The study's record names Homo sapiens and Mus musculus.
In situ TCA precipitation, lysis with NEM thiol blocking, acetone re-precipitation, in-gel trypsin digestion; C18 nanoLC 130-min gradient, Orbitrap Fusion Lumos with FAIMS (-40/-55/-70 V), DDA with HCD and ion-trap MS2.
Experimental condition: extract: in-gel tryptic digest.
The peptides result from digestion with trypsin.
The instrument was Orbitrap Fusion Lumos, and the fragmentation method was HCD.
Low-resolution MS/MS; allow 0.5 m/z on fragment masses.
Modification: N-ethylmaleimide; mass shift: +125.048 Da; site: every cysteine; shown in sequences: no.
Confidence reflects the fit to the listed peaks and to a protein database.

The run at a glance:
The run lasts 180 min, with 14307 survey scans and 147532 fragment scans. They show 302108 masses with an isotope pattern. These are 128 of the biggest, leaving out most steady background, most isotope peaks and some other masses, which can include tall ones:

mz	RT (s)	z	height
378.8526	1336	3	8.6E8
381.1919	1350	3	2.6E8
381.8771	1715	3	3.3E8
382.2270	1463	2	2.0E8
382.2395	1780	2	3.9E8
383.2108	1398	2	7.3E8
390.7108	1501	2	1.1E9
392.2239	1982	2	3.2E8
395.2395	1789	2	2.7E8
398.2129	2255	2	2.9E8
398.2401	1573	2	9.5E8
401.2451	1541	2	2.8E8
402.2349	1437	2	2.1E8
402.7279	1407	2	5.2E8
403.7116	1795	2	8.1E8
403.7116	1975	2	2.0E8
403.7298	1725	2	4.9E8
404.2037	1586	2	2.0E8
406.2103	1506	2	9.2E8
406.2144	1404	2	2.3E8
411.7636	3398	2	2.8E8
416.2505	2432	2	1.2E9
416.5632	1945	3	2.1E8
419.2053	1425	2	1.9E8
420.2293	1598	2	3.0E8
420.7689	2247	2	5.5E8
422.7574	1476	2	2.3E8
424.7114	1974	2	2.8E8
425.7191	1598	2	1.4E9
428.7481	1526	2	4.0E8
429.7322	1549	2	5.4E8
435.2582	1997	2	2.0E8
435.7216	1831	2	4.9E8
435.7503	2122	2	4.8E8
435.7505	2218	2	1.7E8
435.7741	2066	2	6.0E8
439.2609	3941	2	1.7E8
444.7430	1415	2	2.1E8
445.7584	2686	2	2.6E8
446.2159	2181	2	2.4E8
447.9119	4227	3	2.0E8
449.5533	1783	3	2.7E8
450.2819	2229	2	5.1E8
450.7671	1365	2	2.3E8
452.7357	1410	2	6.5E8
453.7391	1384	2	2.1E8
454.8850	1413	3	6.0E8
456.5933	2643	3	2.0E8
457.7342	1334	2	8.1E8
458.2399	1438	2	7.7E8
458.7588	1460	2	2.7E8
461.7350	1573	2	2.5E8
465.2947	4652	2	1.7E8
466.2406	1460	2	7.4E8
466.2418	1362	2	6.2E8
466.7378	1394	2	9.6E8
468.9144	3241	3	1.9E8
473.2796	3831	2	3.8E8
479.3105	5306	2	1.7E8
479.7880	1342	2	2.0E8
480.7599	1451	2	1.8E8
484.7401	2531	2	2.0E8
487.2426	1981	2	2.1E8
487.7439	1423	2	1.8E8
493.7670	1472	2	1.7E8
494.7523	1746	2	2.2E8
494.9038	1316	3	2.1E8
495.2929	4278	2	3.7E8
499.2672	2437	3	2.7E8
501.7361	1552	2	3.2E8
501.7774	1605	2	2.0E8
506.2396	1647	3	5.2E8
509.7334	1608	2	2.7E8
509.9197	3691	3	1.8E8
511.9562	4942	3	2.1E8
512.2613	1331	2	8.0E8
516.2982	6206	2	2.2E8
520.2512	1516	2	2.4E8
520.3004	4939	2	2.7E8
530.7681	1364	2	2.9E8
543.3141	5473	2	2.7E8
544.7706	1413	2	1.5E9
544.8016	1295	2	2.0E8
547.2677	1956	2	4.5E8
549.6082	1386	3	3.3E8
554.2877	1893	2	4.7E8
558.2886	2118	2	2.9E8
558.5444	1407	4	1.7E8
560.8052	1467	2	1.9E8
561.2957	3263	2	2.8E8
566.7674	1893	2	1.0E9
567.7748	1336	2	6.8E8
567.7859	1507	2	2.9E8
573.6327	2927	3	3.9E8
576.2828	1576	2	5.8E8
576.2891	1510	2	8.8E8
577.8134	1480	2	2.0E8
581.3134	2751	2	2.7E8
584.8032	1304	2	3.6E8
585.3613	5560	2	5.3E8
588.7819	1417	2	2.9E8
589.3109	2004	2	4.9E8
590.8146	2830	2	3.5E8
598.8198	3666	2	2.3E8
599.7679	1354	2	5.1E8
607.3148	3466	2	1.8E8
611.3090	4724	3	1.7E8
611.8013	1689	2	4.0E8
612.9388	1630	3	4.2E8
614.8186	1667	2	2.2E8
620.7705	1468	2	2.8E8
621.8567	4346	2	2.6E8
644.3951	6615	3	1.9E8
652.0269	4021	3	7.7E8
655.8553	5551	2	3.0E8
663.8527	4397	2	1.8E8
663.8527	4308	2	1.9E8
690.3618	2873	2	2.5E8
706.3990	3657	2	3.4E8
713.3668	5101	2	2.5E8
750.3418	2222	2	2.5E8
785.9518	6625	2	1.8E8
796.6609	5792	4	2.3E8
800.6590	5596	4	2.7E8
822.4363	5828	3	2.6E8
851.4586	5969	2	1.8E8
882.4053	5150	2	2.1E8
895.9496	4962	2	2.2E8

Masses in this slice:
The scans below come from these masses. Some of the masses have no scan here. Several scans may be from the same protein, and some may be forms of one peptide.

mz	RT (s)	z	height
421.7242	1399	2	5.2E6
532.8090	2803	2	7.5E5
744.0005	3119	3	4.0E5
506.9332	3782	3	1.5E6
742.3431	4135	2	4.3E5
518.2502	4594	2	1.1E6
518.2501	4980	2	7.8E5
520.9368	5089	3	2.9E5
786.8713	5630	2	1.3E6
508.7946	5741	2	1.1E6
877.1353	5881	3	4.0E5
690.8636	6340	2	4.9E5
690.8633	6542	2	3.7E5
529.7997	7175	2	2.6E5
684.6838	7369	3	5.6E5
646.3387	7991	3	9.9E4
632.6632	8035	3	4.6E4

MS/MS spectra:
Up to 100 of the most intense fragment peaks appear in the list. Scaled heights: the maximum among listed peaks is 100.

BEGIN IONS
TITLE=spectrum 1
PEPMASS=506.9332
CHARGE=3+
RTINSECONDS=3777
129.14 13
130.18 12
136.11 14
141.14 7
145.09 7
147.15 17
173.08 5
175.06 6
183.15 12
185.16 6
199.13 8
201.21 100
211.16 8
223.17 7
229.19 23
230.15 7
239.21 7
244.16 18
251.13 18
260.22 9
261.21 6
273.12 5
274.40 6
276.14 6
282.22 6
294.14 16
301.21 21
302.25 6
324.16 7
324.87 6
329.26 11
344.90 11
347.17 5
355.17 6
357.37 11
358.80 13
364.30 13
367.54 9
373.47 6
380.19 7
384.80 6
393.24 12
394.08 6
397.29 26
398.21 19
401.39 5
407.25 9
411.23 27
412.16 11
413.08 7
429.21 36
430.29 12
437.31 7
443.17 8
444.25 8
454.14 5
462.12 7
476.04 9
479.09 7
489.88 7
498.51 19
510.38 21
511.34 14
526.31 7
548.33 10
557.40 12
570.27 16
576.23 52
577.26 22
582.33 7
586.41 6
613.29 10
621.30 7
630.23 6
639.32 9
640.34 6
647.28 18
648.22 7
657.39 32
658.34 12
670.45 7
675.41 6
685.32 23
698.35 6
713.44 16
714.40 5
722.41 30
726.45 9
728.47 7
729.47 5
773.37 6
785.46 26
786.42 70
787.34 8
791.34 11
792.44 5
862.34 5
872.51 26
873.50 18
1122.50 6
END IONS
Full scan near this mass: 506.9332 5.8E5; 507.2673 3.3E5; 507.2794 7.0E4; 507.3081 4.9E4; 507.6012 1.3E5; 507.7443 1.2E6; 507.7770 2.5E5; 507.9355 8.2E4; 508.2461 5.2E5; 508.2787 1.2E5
Likeliest peptide: HYQFASGAFLHIK
P(correct): 0.99
What each peak is: 129.14 = y1-H2O, 136.11 = immonium Y, 147.15 = y1, 199.13 = y3(2+), 260.22 = y2, 273.12 = a2, 301.21 = b2, 324.16 = b5(2+), 329.26 = y5(2+), 367.54 = b6(2+), 393.24 = y7(2+), 397.29 = y3, 407.25 = y11(3+), 411.23 = b3-H2O, 429.21 = b3, 430.29 = b3+i, 510.38 = y4, 548.33 = a4, 576.23 = b4, 577.26 = b4+i, 647.28 = b5, 648.22 = b5+i, 657.39 = y5, 658.34 = y5+i, 728.47 = y6, 773.37 = b7-H2O, 785.46 = y7, 791.34 = b7, 792.44 = b7+i, 862.34 = b8, 872.51 = y8, 873.50 = y8+i, 1122.50 = b10

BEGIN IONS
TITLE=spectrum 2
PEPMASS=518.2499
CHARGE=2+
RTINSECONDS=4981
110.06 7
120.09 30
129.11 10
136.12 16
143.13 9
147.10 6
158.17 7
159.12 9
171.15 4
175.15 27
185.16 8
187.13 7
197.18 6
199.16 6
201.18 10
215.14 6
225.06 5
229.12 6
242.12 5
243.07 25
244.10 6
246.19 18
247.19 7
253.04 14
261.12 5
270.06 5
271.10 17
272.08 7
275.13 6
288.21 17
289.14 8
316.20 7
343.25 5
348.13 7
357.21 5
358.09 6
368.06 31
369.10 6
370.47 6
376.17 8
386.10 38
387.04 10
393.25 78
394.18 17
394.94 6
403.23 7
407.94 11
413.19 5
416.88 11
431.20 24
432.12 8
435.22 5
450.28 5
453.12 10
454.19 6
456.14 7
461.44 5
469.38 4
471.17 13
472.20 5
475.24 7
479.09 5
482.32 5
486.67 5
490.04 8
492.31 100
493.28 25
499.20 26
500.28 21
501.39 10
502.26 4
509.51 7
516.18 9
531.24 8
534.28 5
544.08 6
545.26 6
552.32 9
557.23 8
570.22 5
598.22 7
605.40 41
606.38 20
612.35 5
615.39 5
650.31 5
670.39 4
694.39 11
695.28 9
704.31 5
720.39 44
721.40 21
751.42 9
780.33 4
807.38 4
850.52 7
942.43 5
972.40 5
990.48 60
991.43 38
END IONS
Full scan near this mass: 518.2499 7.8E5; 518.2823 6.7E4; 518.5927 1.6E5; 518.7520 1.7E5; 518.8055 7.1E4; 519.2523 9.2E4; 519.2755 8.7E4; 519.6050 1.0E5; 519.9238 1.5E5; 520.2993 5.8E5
Likeliest peptide: CSDIVFAR
P(correct): 0.99
What each peak is: 120.09 = immonium F, 158.17 = y1-NH3, 175.15 = y1, 201.18 = a1, 229.12 = y2-NH3, 246.19 = y2, 288.21 = a2, 316.20 = b2, 393.25 = y3, 394.18 = y3+i, 403.23 = a3, 413.19 = b3-H2O, 431.20 = b3, 432.12 = b3+i, 492.31 = y4, 493.28 = y4+i, 605.40 = y5, 606.38 = y5+i, 720.39 = y6, 721.40 = y6+i, 807.38 = y7

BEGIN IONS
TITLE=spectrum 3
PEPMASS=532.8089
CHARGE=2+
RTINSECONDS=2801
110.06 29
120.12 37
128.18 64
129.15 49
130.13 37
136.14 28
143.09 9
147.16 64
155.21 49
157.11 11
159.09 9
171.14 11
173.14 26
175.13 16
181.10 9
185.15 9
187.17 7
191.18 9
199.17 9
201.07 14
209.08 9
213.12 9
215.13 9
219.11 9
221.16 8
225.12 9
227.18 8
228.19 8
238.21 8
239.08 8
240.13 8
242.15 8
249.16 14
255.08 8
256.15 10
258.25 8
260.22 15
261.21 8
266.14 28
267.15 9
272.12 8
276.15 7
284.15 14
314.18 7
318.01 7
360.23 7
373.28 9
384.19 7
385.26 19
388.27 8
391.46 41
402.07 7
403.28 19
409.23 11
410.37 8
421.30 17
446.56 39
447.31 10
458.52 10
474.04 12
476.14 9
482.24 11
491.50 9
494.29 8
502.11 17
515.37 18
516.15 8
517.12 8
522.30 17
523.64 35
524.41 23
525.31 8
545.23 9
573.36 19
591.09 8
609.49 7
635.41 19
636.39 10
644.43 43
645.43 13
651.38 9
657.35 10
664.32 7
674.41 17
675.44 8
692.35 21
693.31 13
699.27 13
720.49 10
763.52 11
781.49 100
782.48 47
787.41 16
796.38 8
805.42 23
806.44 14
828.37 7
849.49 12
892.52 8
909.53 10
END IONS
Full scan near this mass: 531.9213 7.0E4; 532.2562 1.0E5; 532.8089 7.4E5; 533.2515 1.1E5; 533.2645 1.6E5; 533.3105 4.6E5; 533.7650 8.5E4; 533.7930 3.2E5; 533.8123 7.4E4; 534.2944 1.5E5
Likeliest peptide: [+42.0106]-LQHAAELIK
P(correct): 0.75
What each peak is: 110.06 = immonium H, 128.18 = a1, 147.16 = y1, 256.15 = a2, 260.22 = y2, 266.14 = b2-H2O, 284.15 = b2, 373.28 = y3, 391.46 = y7(2+), 403.28 = b3-H2O, 421.30 = b3, 523.64 = parent-H2O(2+), 573.36 = y5, 644.43 = y6, 645.43 = y6+i, 664.32 = a6, 692.35 = b6, 781.49 = y7, 782.48 = y7+i, 787.41 = b7-H2O, 805.42 = b7, 806.44 = b7+i, 892.52 = y8-NH3, 909.53 = y8

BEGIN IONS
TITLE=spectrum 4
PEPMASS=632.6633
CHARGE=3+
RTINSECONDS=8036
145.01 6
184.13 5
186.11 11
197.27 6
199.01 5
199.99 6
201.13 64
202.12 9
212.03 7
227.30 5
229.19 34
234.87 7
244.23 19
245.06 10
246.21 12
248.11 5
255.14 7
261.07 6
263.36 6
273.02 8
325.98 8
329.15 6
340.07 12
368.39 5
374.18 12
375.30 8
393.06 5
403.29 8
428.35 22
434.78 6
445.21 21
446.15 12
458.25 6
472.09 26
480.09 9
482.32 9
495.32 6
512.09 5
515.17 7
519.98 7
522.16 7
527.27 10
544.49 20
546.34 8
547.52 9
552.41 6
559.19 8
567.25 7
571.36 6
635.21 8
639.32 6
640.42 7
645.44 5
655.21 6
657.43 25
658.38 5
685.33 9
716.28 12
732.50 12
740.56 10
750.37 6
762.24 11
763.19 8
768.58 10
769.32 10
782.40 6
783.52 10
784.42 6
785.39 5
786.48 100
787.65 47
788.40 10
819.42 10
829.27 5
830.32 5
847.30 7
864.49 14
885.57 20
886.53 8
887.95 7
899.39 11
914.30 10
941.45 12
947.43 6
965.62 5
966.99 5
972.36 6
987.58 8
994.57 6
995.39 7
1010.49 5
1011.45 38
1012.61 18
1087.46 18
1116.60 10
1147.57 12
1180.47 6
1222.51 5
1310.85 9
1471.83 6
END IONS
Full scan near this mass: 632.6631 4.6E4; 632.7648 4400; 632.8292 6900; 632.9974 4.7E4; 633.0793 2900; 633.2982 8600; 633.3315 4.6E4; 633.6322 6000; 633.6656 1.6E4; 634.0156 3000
Likeliest peptide: N[+0.9840]LATAYDNFVELVANLK
P(correct): 0.95
What each peak is: 201.13 = a2, 212.03 = b2-NH3, 229.19 = b2, 374.18 = y3, 428.35 = y4-NH3, 445.21 = y4, 472.09 = b5, 527.27 = y5-NH3, 544.49 = y5, 635.21 = b6, 640.42 = y6-NH3, 657.43 = y6, 658.38 = y6+i, 750.37 = b7, 762.24 = b14(2+), 768.58 = y7-H2O, 786.48 = y7, 787.65 = y7+i, 864.49 = b8, 885.57 = y8, 886.53 = y8+i, 1011.45 = b9, 1012.61 = b9+i

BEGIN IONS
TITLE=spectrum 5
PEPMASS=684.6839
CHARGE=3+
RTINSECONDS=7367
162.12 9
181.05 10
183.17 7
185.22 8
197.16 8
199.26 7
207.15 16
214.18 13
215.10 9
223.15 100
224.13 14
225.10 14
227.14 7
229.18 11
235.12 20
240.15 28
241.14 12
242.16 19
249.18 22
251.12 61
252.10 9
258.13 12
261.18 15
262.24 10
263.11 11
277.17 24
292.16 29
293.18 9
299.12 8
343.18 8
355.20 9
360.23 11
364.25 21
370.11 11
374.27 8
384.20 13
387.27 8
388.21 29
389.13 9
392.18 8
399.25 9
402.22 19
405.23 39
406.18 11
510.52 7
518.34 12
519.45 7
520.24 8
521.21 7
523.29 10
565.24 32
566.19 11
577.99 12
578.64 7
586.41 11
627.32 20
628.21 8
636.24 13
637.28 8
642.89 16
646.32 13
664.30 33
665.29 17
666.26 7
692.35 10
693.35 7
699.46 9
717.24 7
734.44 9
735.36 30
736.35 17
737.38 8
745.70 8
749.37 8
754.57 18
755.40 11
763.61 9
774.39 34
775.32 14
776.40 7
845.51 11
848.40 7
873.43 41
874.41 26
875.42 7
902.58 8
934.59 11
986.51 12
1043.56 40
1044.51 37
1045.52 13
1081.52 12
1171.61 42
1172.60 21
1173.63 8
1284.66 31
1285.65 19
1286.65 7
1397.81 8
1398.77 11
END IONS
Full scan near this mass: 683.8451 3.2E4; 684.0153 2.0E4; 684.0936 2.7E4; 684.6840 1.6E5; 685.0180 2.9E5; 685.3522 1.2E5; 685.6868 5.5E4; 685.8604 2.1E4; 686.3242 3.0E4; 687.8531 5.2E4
Likeliest peptide: SYLYQILQGIVFCHSR
P(correct): 0.99
What each peak is: 223.15 = a2, 251.12 = b2, 364.25 = b3, 399.25 = y3, 586.41 = y9(2+), 627.32 = y4, 628.21 = y4+i, 642.89 = y10(2+), 699.46 = y11(2+), 754.57 = y12-H2O(2+), 763.61 = y12(2+), 774.39 = y5, 775.32 = y5+i, 873.43 = y6, 874.41 = y6+i, 986.51 = y7, 1043.56 = y8, 1171.61 = y9, 1172.60 = y9+i, 1284.66 = y10, 1285.65 = y10+i, 1397.81 = y11

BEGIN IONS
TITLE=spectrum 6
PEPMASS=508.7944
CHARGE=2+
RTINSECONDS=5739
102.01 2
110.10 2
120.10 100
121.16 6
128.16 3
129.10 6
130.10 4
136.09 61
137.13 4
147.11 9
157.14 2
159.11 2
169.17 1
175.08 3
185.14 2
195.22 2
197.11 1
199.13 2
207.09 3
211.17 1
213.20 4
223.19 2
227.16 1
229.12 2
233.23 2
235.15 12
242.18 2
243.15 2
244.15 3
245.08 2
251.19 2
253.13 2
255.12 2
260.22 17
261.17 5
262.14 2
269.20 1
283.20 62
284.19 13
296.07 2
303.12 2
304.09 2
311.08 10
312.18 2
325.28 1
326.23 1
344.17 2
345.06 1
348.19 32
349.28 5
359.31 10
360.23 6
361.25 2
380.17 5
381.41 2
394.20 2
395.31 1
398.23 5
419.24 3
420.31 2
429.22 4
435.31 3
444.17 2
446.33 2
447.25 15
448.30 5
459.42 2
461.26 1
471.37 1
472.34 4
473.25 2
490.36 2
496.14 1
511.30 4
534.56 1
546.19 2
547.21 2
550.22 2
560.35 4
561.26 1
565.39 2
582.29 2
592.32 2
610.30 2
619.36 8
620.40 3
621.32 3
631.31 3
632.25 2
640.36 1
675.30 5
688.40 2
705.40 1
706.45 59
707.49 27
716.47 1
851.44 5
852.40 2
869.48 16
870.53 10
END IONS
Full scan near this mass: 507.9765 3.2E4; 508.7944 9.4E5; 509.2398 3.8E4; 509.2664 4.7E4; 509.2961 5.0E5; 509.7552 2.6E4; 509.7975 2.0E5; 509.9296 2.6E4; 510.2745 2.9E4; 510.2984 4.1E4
Likeliest peptide: FYSFLVLK
P(correct): 0.99
What each peak is: 129.10 = y1-H2O, 136.09 = immonium Y, 147.11 = y1, 242.18 = y2-H2O, 260.22 = y2, 283.20 = a2, 311.08 = b2, 359.31 = y3, 380.17 = b3-H2O, 398.23 = b3, 435.31 = y7(2+), 472.34 = y4, 619.36 = y5, 620.40 = y5+i, 688.40 = y6-H2O, 706.45 = y6, 707.49 = y6+i, 851.44 = y7-H2O, 852.40 = y7-H2O+i, 869.48 = y7

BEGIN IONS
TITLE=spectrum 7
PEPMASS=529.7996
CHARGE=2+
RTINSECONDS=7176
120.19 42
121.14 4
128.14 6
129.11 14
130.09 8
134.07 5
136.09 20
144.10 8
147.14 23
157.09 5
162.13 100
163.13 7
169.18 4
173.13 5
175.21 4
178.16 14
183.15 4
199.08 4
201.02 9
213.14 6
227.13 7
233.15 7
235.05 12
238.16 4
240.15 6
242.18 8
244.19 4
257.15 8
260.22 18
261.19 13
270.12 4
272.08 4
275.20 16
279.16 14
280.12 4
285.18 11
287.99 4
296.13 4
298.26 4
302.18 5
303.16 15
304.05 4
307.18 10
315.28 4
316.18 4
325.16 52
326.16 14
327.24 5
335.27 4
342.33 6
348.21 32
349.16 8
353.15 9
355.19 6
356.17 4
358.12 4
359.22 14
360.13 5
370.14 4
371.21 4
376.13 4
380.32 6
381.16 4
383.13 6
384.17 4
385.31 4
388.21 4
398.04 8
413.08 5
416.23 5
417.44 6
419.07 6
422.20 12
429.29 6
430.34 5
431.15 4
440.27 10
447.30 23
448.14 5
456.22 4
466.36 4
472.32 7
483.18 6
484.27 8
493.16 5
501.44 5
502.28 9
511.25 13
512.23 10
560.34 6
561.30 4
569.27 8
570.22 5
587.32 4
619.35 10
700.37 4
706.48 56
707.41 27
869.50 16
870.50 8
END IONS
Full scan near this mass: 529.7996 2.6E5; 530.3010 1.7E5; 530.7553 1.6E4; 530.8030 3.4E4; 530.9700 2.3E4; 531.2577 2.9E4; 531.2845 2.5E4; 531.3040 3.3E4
Against scan 6, this peptide measures about 42.01 Da heavier. Recurring here: scan 6's y1, y2, y3, y4, y5, y6 and y7. Moved by the same mass: scan 6's b2 to 353.15, b3 to 440.27.
Likeliest peptide: [+42.0106]-FYSFLVLK
P(correct): 0.85
What each peak is: 120.19 = immonium F, 129.11 = y1-H2O, 136.09 = immonium Y, 147.14 = y1, 162.13 = a1, 242.18 = y2-H2O, 260.22 = y2, 325.16 = a2, 353.15 = b2, 359.22 = y3, 360.13 = y3+i, 422.20 = b3-H2O, 440.27 = b3, 472.32 = y4, 569.27 = b4-H2O, 587.32 = b4, 619.35 = y5, 700.37 = b5, 706.48 = y6, 707.41 = y6+i, 869.50 = y7, 870.50 = y7+i

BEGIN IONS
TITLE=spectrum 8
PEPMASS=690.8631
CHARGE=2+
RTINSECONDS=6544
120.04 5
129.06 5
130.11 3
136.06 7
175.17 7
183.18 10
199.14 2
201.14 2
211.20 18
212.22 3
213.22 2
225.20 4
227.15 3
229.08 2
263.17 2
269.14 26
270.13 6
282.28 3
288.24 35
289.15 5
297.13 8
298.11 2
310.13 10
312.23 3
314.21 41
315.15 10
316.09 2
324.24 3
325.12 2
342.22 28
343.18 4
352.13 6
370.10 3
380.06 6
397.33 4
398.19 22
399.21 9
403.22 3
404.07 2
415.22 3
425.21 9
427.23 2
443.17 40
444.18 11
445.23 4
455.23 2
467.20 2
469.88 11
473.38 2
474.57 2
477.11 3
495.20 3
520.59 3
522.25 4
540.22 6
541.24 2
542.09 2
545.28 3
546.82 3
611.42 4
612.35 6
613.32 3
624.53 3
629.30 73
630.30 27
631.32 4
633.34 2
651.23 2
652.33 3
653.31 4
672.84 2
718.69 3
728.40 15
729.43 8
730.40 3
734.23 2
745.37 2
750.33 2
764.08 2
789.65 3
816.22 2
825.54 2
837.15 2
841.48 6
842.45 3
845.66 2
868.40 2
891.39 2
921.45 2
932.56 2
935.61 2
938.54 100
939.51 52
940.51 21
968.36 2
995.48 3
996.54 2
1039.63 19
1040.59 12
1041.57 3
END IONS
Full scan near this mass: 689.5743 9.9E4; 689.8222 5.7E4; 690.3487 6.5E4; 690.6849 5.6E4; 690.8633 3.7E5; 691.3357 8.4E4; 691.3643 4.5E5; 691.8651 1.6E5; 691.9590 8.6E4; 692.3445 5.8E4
Likeliest peptide: CLTPLVPEDLR
P(correct): 0.99
What each peak is: 175.17 = y1, 201.14 = a1, 288.24 = y2, 314.21 = a2, 324.24 = b2-H2O, 342.22 = b2, 403.22 = y3, 415.22 = a3, 425.21 = b3-H2O, 443.17 = b3, 444.18 = b3+i, 469.88 = y8(2+), 522.25 = b4-H2O, 540.22 = b4, 541.24 = b4+i, 611.42 = y5-H2O, 612.35 = y5-NH3, 613.32 = y5-NH3+i, 629.30 = y5, 630.30 = y5+i, 653.31 = b5, 728.40 = y6, 729.43 = y6+i, 841.48 = y7, 842.45 = y7+i, 938.54 = y8, 939.51 = y8+i, 1039.63 = y9, 1040.59 = y9+i

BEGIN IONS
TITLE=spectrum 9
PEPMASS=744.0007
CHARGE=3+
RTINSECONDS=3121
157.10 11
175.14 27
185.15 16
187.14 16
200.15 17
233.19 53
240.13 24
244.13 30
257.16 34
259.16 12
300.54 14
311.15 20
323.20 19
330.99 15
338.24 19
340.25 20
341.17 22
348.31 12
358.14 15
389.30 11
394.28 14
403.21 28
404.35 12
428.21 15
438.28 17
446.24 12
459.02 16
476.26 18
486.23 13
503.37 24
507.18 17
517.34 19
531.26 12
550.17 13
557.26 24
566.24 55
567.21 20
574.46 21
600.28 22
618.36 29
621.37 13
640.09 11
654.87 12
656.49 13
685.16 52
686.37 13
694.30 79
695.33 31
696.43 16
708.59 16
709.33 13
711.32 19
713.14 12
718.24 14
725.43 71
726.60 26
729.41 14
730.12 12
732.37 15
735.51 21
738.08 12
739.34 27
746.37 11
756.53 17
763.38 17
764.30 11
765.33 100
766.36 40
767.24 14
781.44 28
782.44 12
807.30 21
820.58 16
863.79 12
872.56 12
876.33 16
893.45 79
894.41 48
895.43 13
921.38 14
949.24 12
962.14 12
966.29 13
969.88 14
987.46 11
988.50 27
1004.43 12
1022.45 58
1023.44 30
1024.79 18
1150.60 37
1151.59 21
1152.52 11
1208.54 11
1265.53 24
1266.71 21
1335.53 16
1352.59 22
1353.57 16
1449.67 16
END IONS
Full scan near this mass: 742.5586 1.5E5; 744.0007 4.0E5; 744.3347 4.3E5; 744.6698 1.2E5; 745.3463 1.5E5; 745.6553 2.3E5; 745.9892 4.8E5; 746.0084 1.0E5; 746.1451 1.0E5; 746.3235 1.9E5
Likeliest peptide: FIQQTYPSGGEEQAQYCR
P(correct): 0.99
What each peak is: 157.10 = y1-H2O, 175.14 = y1, 233.19 = a2, 389.30 = b3, 403.21 = y2, 517.34 = b4, 566.24 = y3, 567.21 = y3+i, 600.28 = b5-H2O, 618.36 = b5, 694.30 = y4, 695.33 = y4+i, 725.43 = y12(2+), 738.08 = parent-H2O(3+), 763.38 = b6-H2O, 765.33 = y5, 766.36 = y5+i, 781.44 = b6, 782.44 = b6+i, 807.30 = y13(2+), 876.33 = y6-NH3, 893.45 = y6, 894.41 = y6+i, 921.38 = y15(2+), 1022.45 = y7, 1023.44 = y7+i, 1208.54 = y9 or b11, 1265.53 = y10, 1266.71 = y10+i, 1352.59 = y11, 1353.57 = y11+i, 1449.67 = y12

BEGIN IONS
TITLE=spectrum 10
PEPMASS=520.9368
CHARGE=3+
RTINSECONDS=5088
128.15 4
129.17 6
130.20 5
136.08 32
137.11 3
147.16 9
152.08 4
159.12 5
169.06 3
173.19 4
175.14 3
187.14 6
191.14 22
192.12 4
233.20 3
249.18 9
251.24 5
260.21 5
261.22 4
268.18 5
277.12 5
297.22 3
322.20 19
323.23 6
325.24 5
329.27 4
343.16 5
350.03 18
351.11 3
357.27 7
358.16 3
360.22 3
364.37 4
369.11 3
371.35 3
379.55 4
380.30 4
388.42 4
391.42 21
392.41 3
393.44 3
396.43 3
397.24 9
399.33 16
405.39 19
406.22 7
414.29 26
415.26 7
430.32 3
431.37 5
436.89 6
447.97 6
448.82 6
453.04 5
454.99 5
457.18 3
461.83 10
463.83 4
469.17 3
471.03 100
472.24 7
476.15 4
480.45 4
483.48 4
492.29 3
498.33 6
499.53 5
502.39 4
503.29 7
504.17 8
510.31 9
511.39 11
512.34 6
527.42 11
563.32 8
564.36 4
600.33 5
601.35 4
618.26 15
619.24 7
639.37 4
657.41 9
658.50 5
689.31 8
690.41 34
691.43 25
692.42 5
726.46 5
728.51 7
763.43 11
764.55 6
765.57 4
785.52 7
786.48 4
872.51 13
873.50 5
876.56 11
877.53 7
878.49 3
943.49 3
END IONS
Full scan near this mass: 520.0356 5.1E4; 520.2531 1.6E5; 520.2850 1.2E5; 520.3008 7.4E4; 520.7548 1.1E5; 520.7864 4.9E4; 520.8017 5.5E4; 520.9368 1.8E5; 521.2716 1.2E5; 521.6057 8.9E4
Relative to scan 1, the neutral mass is about 42.01 Da heavier. Shared peaks include that scan's y1, y2, y3, y4, y5, y6, y7 and y8. Moved by the same mass: that scan's b2 to 343.16, b3 to 471.03, b4 to 618.26, b5 to 689.31.
Likeliest peptide: [+42.0106]-HYQFASGAFLHIK
P(correct): 0.90
What each peak is: 136.08 = immonium Y, 147.16 = y1, 152.08 = a1, 260.21 = y2, 343.16 = b2, 397.24 = y3, 471.03 = b3, 510.31 = y4, 618.26 = b4, 619.24 = b4+i, 657.41 = y5, 658.50 = y5+i, 689.31 = b5, 728.51 = y6, 785.52 = y7, 786.48 = y7+i, 872.51 = y8, 873.50 = y8+i, 943.49 = y9

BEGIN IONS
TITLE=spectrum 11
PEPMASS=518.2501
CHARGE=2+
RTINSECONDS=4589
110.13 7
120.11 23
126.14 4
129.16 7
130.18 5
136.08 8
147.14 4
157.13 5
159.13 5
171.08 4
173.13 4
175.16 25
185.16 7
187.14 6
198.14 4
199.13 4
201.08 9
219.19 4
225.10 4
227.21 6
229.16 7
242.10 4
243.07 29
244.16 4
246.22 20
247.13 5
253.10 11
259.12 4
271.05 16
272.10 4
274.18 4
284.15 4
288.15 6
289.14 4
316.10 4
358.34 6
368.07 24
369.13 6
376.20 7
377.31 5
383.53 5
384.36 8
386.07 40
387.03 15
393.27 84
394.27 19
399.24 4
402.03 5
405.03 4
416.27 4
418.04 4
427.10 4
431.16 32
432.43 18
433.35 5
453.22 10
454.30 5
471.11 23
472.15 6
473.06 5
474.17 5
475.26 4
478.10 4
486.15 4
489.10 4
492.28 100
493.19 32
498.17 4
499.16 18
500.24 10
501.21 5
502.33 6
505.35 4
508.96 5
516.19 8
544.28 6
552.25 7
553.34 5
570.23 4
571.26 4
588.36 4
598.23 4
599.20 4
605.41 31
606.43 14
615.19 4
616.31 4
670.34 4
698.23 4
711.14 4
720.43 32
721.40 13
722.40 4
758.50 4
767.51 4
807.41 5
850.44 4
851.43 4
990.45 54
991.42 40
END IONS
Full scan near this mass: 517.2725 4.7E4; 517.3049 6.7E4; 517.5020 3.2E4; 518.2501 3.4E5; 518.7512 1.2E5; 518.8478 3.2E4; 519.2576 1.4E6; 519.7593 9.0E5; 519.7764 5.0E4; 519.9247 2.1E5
Same precursor as scan 2, but 7 min earlier. Recurring here: that scan's b3, y1, y2, y3, y4, y5, y6 and y7.
Likeliest peptide: CSDIVFAR
P(correct): 0.99
What each peak is: 120.11 = immonium F, 157.13 = y1-H2O, 175.16 = y1, 201.08 = a1, 229.16 = y2-NH3, 246.22 = y2, 288.15 = a2, 316.10 = b2, 376.20 = y3-NH3, 393.27 = y3, 394.27 = y3+i, 431.16 = b3, 492.28 = y4, 493.19 = y4+i, 544.28 = b4, 588.36 = y5-NH3, 605.41 = y5, 606.43 = y5+i, 720.43 = y6, 721.40 = y6+i, 807.41 = y7

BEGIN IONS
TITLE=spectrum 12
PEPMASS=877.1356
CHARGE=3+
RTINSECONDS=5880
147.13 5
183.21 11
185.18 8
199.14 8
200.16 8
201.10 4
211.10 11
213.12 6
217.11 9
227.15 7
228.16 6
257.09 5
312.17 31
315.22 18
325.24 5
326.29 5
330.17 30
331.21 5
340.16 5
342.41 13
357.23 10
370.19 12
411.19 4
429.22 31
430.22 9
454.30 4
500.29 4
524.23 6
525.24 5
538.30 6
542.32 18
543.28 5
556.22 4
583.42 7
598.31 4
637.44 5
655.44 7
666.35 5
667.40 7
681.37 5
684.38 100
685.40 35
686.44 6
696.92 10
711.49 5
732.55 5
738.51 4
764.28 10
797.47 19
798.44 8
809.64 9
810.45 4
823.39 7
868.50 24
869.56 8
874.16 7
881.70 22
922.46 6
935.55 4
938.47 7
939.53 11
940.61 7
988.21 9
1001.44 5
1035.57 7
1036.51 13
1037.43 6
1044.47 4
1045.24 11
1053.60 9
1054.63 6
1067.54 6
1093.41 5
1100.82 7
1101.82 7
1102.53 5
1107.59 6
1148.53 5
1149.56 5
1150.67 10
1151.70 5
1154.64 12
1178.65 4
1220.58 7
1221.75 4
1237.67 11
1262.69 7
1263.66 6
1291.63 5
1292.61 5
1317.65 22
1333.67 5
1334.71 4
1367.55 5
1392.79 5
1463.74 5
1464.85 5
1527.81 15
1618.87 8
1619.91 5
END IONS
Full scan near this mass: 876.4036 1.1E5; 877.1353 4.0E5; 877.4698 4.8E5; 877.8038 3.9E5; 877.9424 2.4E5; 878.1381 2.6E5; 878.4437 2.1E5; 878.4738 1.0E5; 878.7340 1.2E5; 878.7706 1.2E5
Likeliest peptide: DTIVLLCKPEPELNAAIPSANPAK
P(correct): 0.99
What each peak is: 147.13 = y1, 199.14 = b2-H2O, 200.16 = y2-H2O, 217.11 = b2, 312.17 = b3-H2O, 315.22 = y3, 330.17 = b3, 429.22 = y4 or b4, 500.29 = y5, 542.32 = b5, 543.28 = b5+i, 637.44 = b6-H2O, 655.44 = b6, 666.35 = y7-H2O, 684.38 = y7, 685.40 = y7+i, 696.92 = y14(2+) or y19(3+), 732.55 = b12(2+), 797.47 = y8, 798.44 = y8+i, 868.50 = y9, 869.56 = y9+i, 874.16 = y17(2+), 881.70 = b15(2+), 922.46 = y10-NH3, 939.53 = y10, 940.61 = y10+i, 988.21 = y18(2+), 1036.51 = y11-NH3, 1037.43 = y11-NH3+i, 1044.47 = y19(2+), 1053.60 = y11, 1054.63 = y11+i, 1150.67 = y21(2+), 1220.58 = b10-NH3, 1221.75 = b10-NH3+i, 1237.67 = b10, 1317.65 = b11-NH3, 1392.79 = y14, 1463.74 = b12, 1464.85 = b12+i, 1618.87 = y16, 1619.91 = y16+i

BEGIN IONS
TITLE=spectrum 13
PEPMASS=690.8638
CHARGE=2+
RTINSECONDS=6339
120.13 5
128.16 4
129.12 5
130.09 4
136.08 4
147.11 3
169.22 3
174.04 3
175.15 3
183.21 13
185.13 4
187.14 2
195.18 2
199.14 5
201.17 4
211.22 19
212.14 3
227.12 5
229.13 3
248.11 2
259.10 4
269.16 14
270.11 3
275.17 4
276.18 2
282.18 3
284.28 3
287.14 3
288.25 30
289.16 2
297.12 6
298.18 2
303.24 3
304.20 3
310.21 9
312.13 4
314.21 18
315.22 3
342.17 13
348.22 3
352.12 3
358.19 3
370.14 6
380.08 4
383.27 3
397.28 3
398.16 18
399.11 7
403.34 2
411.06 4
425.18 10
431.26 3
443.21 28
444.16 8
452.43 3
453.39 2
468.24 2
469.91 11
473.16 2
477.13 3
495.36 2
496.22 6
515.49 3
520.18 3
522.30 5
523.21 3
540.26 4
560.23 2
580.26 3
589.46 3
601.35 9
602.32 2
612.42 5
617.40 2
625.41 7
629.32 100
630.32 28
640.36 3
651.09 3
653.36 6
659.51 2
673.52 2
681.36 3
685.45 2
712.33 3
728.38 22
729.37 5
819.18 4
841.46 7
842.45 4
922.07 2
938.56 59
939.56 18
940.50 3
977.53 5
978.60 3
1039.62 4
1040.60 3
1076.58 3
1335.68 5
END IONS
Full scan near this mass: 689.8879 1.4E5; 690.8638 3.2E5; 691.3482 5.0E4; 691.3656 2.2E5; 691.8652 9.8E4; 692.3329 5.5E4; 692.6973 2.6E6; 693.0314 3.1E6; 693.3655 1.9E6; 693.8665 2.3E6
Same precursor as scan 8, but 3 min earlier. The peaks in common include scan 8's y2, y3, y5, y6, y7, y8, y8(2+) and y9.
Likeliest peptide: CLTPLVPEDLR
P(correct): 0.99
What each peak is: 175.15 = y1, 201.17 = a1, 288.25 = y2, 314.21 = a2, 342.17 = b2, 403.34 = y3, 425.18 = b3-H2O, 443.21 = b3, 444.16 = b3+i, 469.91 = y8(2+), 522.30 = b4-H2O, 540.26 = b4, 629.32 = y5, 630.32 = y5+i, 653.36 = b5, 728.38 = y6, 729.37 = y6+i, 841.46 = y7, 842.45 = y7+i, 938.56 = y8, 939.56 = y8+i, 1039.62 = y9, 1040.60 = y9+i

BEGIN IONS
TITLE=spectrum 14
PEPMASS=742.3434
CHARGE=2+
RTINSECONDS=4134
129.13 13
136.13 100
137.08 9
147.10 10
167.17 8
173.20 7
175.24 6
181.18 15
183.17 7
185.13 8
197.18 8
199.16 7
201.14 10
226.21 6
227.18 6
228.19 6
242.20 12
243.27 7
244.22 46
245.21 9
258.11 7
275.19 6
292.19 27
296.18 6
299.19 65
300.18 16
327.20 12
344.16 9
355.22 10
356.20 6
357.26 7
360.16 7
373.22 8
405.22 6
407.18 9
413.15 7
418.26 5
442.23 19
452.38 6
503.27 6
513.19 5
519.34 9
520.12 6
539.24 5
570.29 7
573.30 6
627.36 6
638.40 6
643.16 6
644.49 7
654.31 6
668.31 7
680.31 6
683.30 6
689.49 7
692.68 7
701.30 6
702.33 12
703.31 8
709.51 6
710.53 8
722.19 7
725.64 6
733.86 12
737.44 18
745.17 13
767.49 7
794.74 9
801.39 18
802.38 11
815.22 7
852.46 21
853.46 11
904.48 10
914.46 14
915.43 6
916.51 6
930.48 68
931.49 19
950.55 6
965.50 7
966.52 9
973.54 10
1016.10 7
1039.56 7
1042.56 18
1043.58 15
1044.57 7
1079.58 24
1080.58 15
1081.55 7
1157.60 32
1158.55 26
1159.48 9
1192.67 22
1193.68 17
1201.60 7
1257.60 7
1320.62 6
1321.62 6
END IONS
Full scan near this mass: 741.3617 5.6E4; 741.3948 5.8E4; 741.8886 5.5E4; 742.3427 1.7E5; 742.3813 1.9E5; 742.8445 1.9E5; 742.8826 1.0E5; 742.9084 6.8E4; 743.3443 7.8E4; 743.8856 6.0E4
Likeliest peptide: YYDQICSIEPK
P(correct): 0.99
What each peak is: 129.13 = y1-H2O, 147.10 = y1, 226.21 = y2-H2O, 227.18 = y2-NH3, 244.22 = y2, 299.19 = a2, 327.20 = b2, 355.22 = y3-H2O, 373.22 = y3, 442.23 = b3, 570.29 = b4, 573.30 = y5, 683.30 = b5, 801.39 = y6, 802.38 = y6+i, 914.46 = y7, 915.43 = y7+i, 1042.56 = y8, 1043.58 = y8+i, 1157.60 = y9, 1158.55 = y9+i

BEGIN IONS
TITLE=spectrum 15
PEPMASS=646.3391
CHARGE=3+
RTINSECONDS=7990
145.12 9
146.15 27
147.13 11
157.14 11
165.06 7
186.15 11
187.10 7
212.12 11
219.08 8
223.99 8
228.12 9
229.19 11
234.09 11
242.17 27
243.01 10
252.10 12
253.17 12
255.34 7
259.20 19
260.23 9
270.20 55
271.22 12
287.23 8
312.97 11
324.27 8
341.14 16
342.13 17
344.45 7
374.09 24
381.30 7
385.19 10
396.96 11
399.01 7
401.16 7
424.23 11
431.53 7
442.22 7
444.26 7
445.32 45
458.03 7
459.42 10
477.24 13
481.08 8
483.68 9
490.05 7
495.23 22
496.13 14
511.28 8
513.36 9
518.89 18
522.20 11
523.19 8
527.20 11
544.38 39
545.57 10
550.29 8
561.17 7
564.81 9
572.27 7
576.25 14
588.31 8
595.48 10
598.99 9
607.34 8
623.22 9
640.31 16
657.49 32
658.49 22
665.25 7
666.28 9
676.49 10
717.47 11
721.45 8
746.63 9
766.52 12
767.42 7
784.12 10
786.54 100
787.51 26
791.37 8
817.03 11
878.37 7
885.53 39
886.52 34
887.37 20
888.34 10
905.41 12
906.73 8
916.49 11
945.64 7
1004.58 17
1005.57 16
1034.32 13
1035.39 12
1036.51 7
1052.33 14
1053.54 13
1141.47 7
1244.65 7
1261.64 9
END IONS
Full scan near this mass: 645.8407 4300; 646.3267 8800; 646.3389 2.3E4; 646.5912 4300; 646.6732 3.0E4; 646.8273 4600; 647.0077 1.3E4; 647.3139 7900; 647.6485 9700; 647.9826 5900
Against scan 4, the neutral mass is about 41.03 Da heavier. Recurring here: scan 4's y4, y5, y6, y7 and y8. Moved by the same mass: scan 4's b2 to 270.20, b5 to 513.36, b6 to 676.49, b7 to 791.37, b8 to 905.41.
Likeliest peptide: [+42.0106]-NLATAYDNFVELVANLK
P(correct): 0.60
What each peak is: 147.13 = y1, 157.14 = b1, 242.17 = a2 or y2-H2O, 253.17 = b2-NH3, 260.23 = y2, 270.20 = b2, 324.27 = b3-NH3, 341.14 = b3, 424.23 = b4-H2O, 442.22 = b4, 444.26 = b8-H2O(2+), 445.32 = y4, 513.36 = b5, 544.38 = y5, 545.57 = y5+i, 576.25 = b10(2+), 657.49 = y6, 676.49 = b6, 786.54 = y7, 787.51 = y7+i, 791.37 = b7, 885.53 = y8, 905.41 = b8, 1244.65 = y11-NH3, 1261.64 = y11

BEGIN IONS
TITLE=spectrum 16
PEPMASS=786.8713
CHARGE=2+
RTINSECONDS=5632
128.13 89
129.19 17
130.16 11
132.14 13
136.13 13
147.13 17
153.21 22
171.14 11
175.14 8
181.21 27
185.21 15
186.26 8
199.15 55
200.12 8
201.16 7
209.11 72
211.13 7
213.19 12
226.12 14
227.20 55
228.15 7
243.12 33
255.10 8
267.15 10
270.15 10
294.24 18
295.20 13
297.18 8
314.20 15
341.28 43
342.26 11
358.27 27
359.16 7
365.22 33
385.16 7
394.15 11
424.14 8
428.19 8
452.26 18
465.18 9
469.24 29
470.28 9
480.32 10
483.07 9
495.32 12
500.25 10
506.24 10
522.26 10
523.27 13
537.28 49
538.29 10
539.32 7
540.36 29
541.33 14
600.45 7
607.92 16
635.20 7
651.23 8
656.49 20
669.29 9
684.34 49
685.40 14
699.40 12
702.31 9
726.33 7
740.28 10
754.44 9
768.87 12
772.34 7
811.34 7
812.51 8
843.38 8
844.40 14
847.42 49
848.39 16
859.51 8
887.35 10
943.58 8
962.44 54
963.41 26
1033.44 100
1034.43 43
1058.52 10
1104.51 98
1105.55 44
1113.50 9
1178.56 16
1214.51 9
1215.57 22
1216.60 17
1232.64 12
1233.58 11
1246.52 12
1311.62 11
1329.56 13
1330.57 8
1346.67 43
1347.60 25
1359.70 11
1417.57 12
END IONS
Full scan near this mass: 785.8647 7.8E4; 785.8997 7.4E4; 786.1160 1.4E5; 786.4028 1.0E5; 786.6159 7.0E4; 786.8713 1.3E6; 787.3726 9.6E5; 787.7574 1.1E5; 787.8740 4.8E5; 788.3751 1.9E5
Likeliest peptide: [+42.0106]-LANQAADYFGDAFK
P(correct): 0.70
What each peak is: 128.13 = a1, 136.13 = immonium Y, 147.13 = y1, 199.15 = a2, 209.11 = b2-H2O, 227.20 = b2, 294.24 = y2, 341.28 = b3, 365.22 = y3, 424.14 = y7(2+), 452.26 = b4-NH3, 469.24 = b4, 470.28 = b4+i, 480.32 = y4, 522.26 = b5-H2O, 523.27 = b5-NH3, 537.28 = y5, 538.29 = y5+i, 540.36 = b5, 684.34 = y6, 685.40 = y6+i, 726.33 = b7, 847.42 = y7, 848.39 = y7+i, 962.44 = y8, 963.41 = y8+i, 1033.44 = y9, 1034.43 = y9+i, 1104.51 = y10, 1105.55 = y10+i, 1214.51 = y11-H2O, 1215.57 = y11-NH3, 1216.60 = y11-NH3+i, 1232.64 = y11, 1233.58 = y11+i, 1329.56 = y12-NH3, 1330.57 = y12-NH3+i, 1346.67 = y12, 1347.60 = y12+i, 1417.57 = y13

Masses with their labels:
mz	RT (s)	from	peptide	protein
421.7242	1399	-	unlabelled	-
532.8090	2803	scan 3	[+42.0106]-LQHAAELIK (uncertain)	PDCD6IP, if the peptide is right
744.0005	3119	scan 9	FIQQTYPSGGEEQAQYCR	PDCD6IP
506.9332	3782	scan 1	HYQFASGAFLHIK	PDCD6IP
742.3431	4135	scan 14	YYDQICSIEPK	PDCD6IP
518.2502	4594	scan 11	CSDIVFAR	PDCD6IP
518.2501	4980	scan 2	CSDIVFAR	PDCD6IP
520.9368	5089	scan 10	[+42.0106]-HYQFASGAFLHIK	PDCD6IP
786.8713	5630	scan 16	[+42.0106]-LANQAADYFGDAFK (uncertain)	PDCD6IP, if the peptide is right
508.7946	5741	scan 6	FYSFLVLK	RAD21 (or a close relative)
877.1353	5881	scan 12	DTIVLLCKPEPELNAAIPSANPAK	PDCD6IP
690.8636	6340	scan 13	CLTPLVPEDLR	RAD21
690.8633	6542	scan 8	CLTPLVPEDLR	RAD21
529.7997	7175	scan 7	[+42.0106]-FYSFLVLK	RAD21 (or a close relative)
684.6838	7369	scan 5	SYLYQILQGIVFCHSR	CDK1
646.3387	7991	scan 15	[+42.0106]-NLATAYDNFVELVANLK (uncertain)	PDCD6IP, if the peptide is right
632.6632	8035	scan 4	N[+0.9840]LATAYDNFVELVANLK	PDCD6IP

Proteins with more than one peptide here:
- Scans 1, 2, 4, 9, 10, 11, 12 and 14: 6 peptides of Programmed cell death 6-interacting protein (PDCD6IP, Q8WUM4, Homo sapiens). These scans cover residues 24-41, 71-81, 152-164, 518-541, 655-671 and 691-698 of its 868 residues. Scans 3, 15 and 16 may belong here too.
- Scans 6, 7, 8 and 13: 2 peptides of Double-strand-break repair protein rad21 homolog (RAD21, O60216, Homo sapiens). These scans cover residues 392-402 and 597-604 of its 631 residues. 1 of the peptides could also come from a close relative.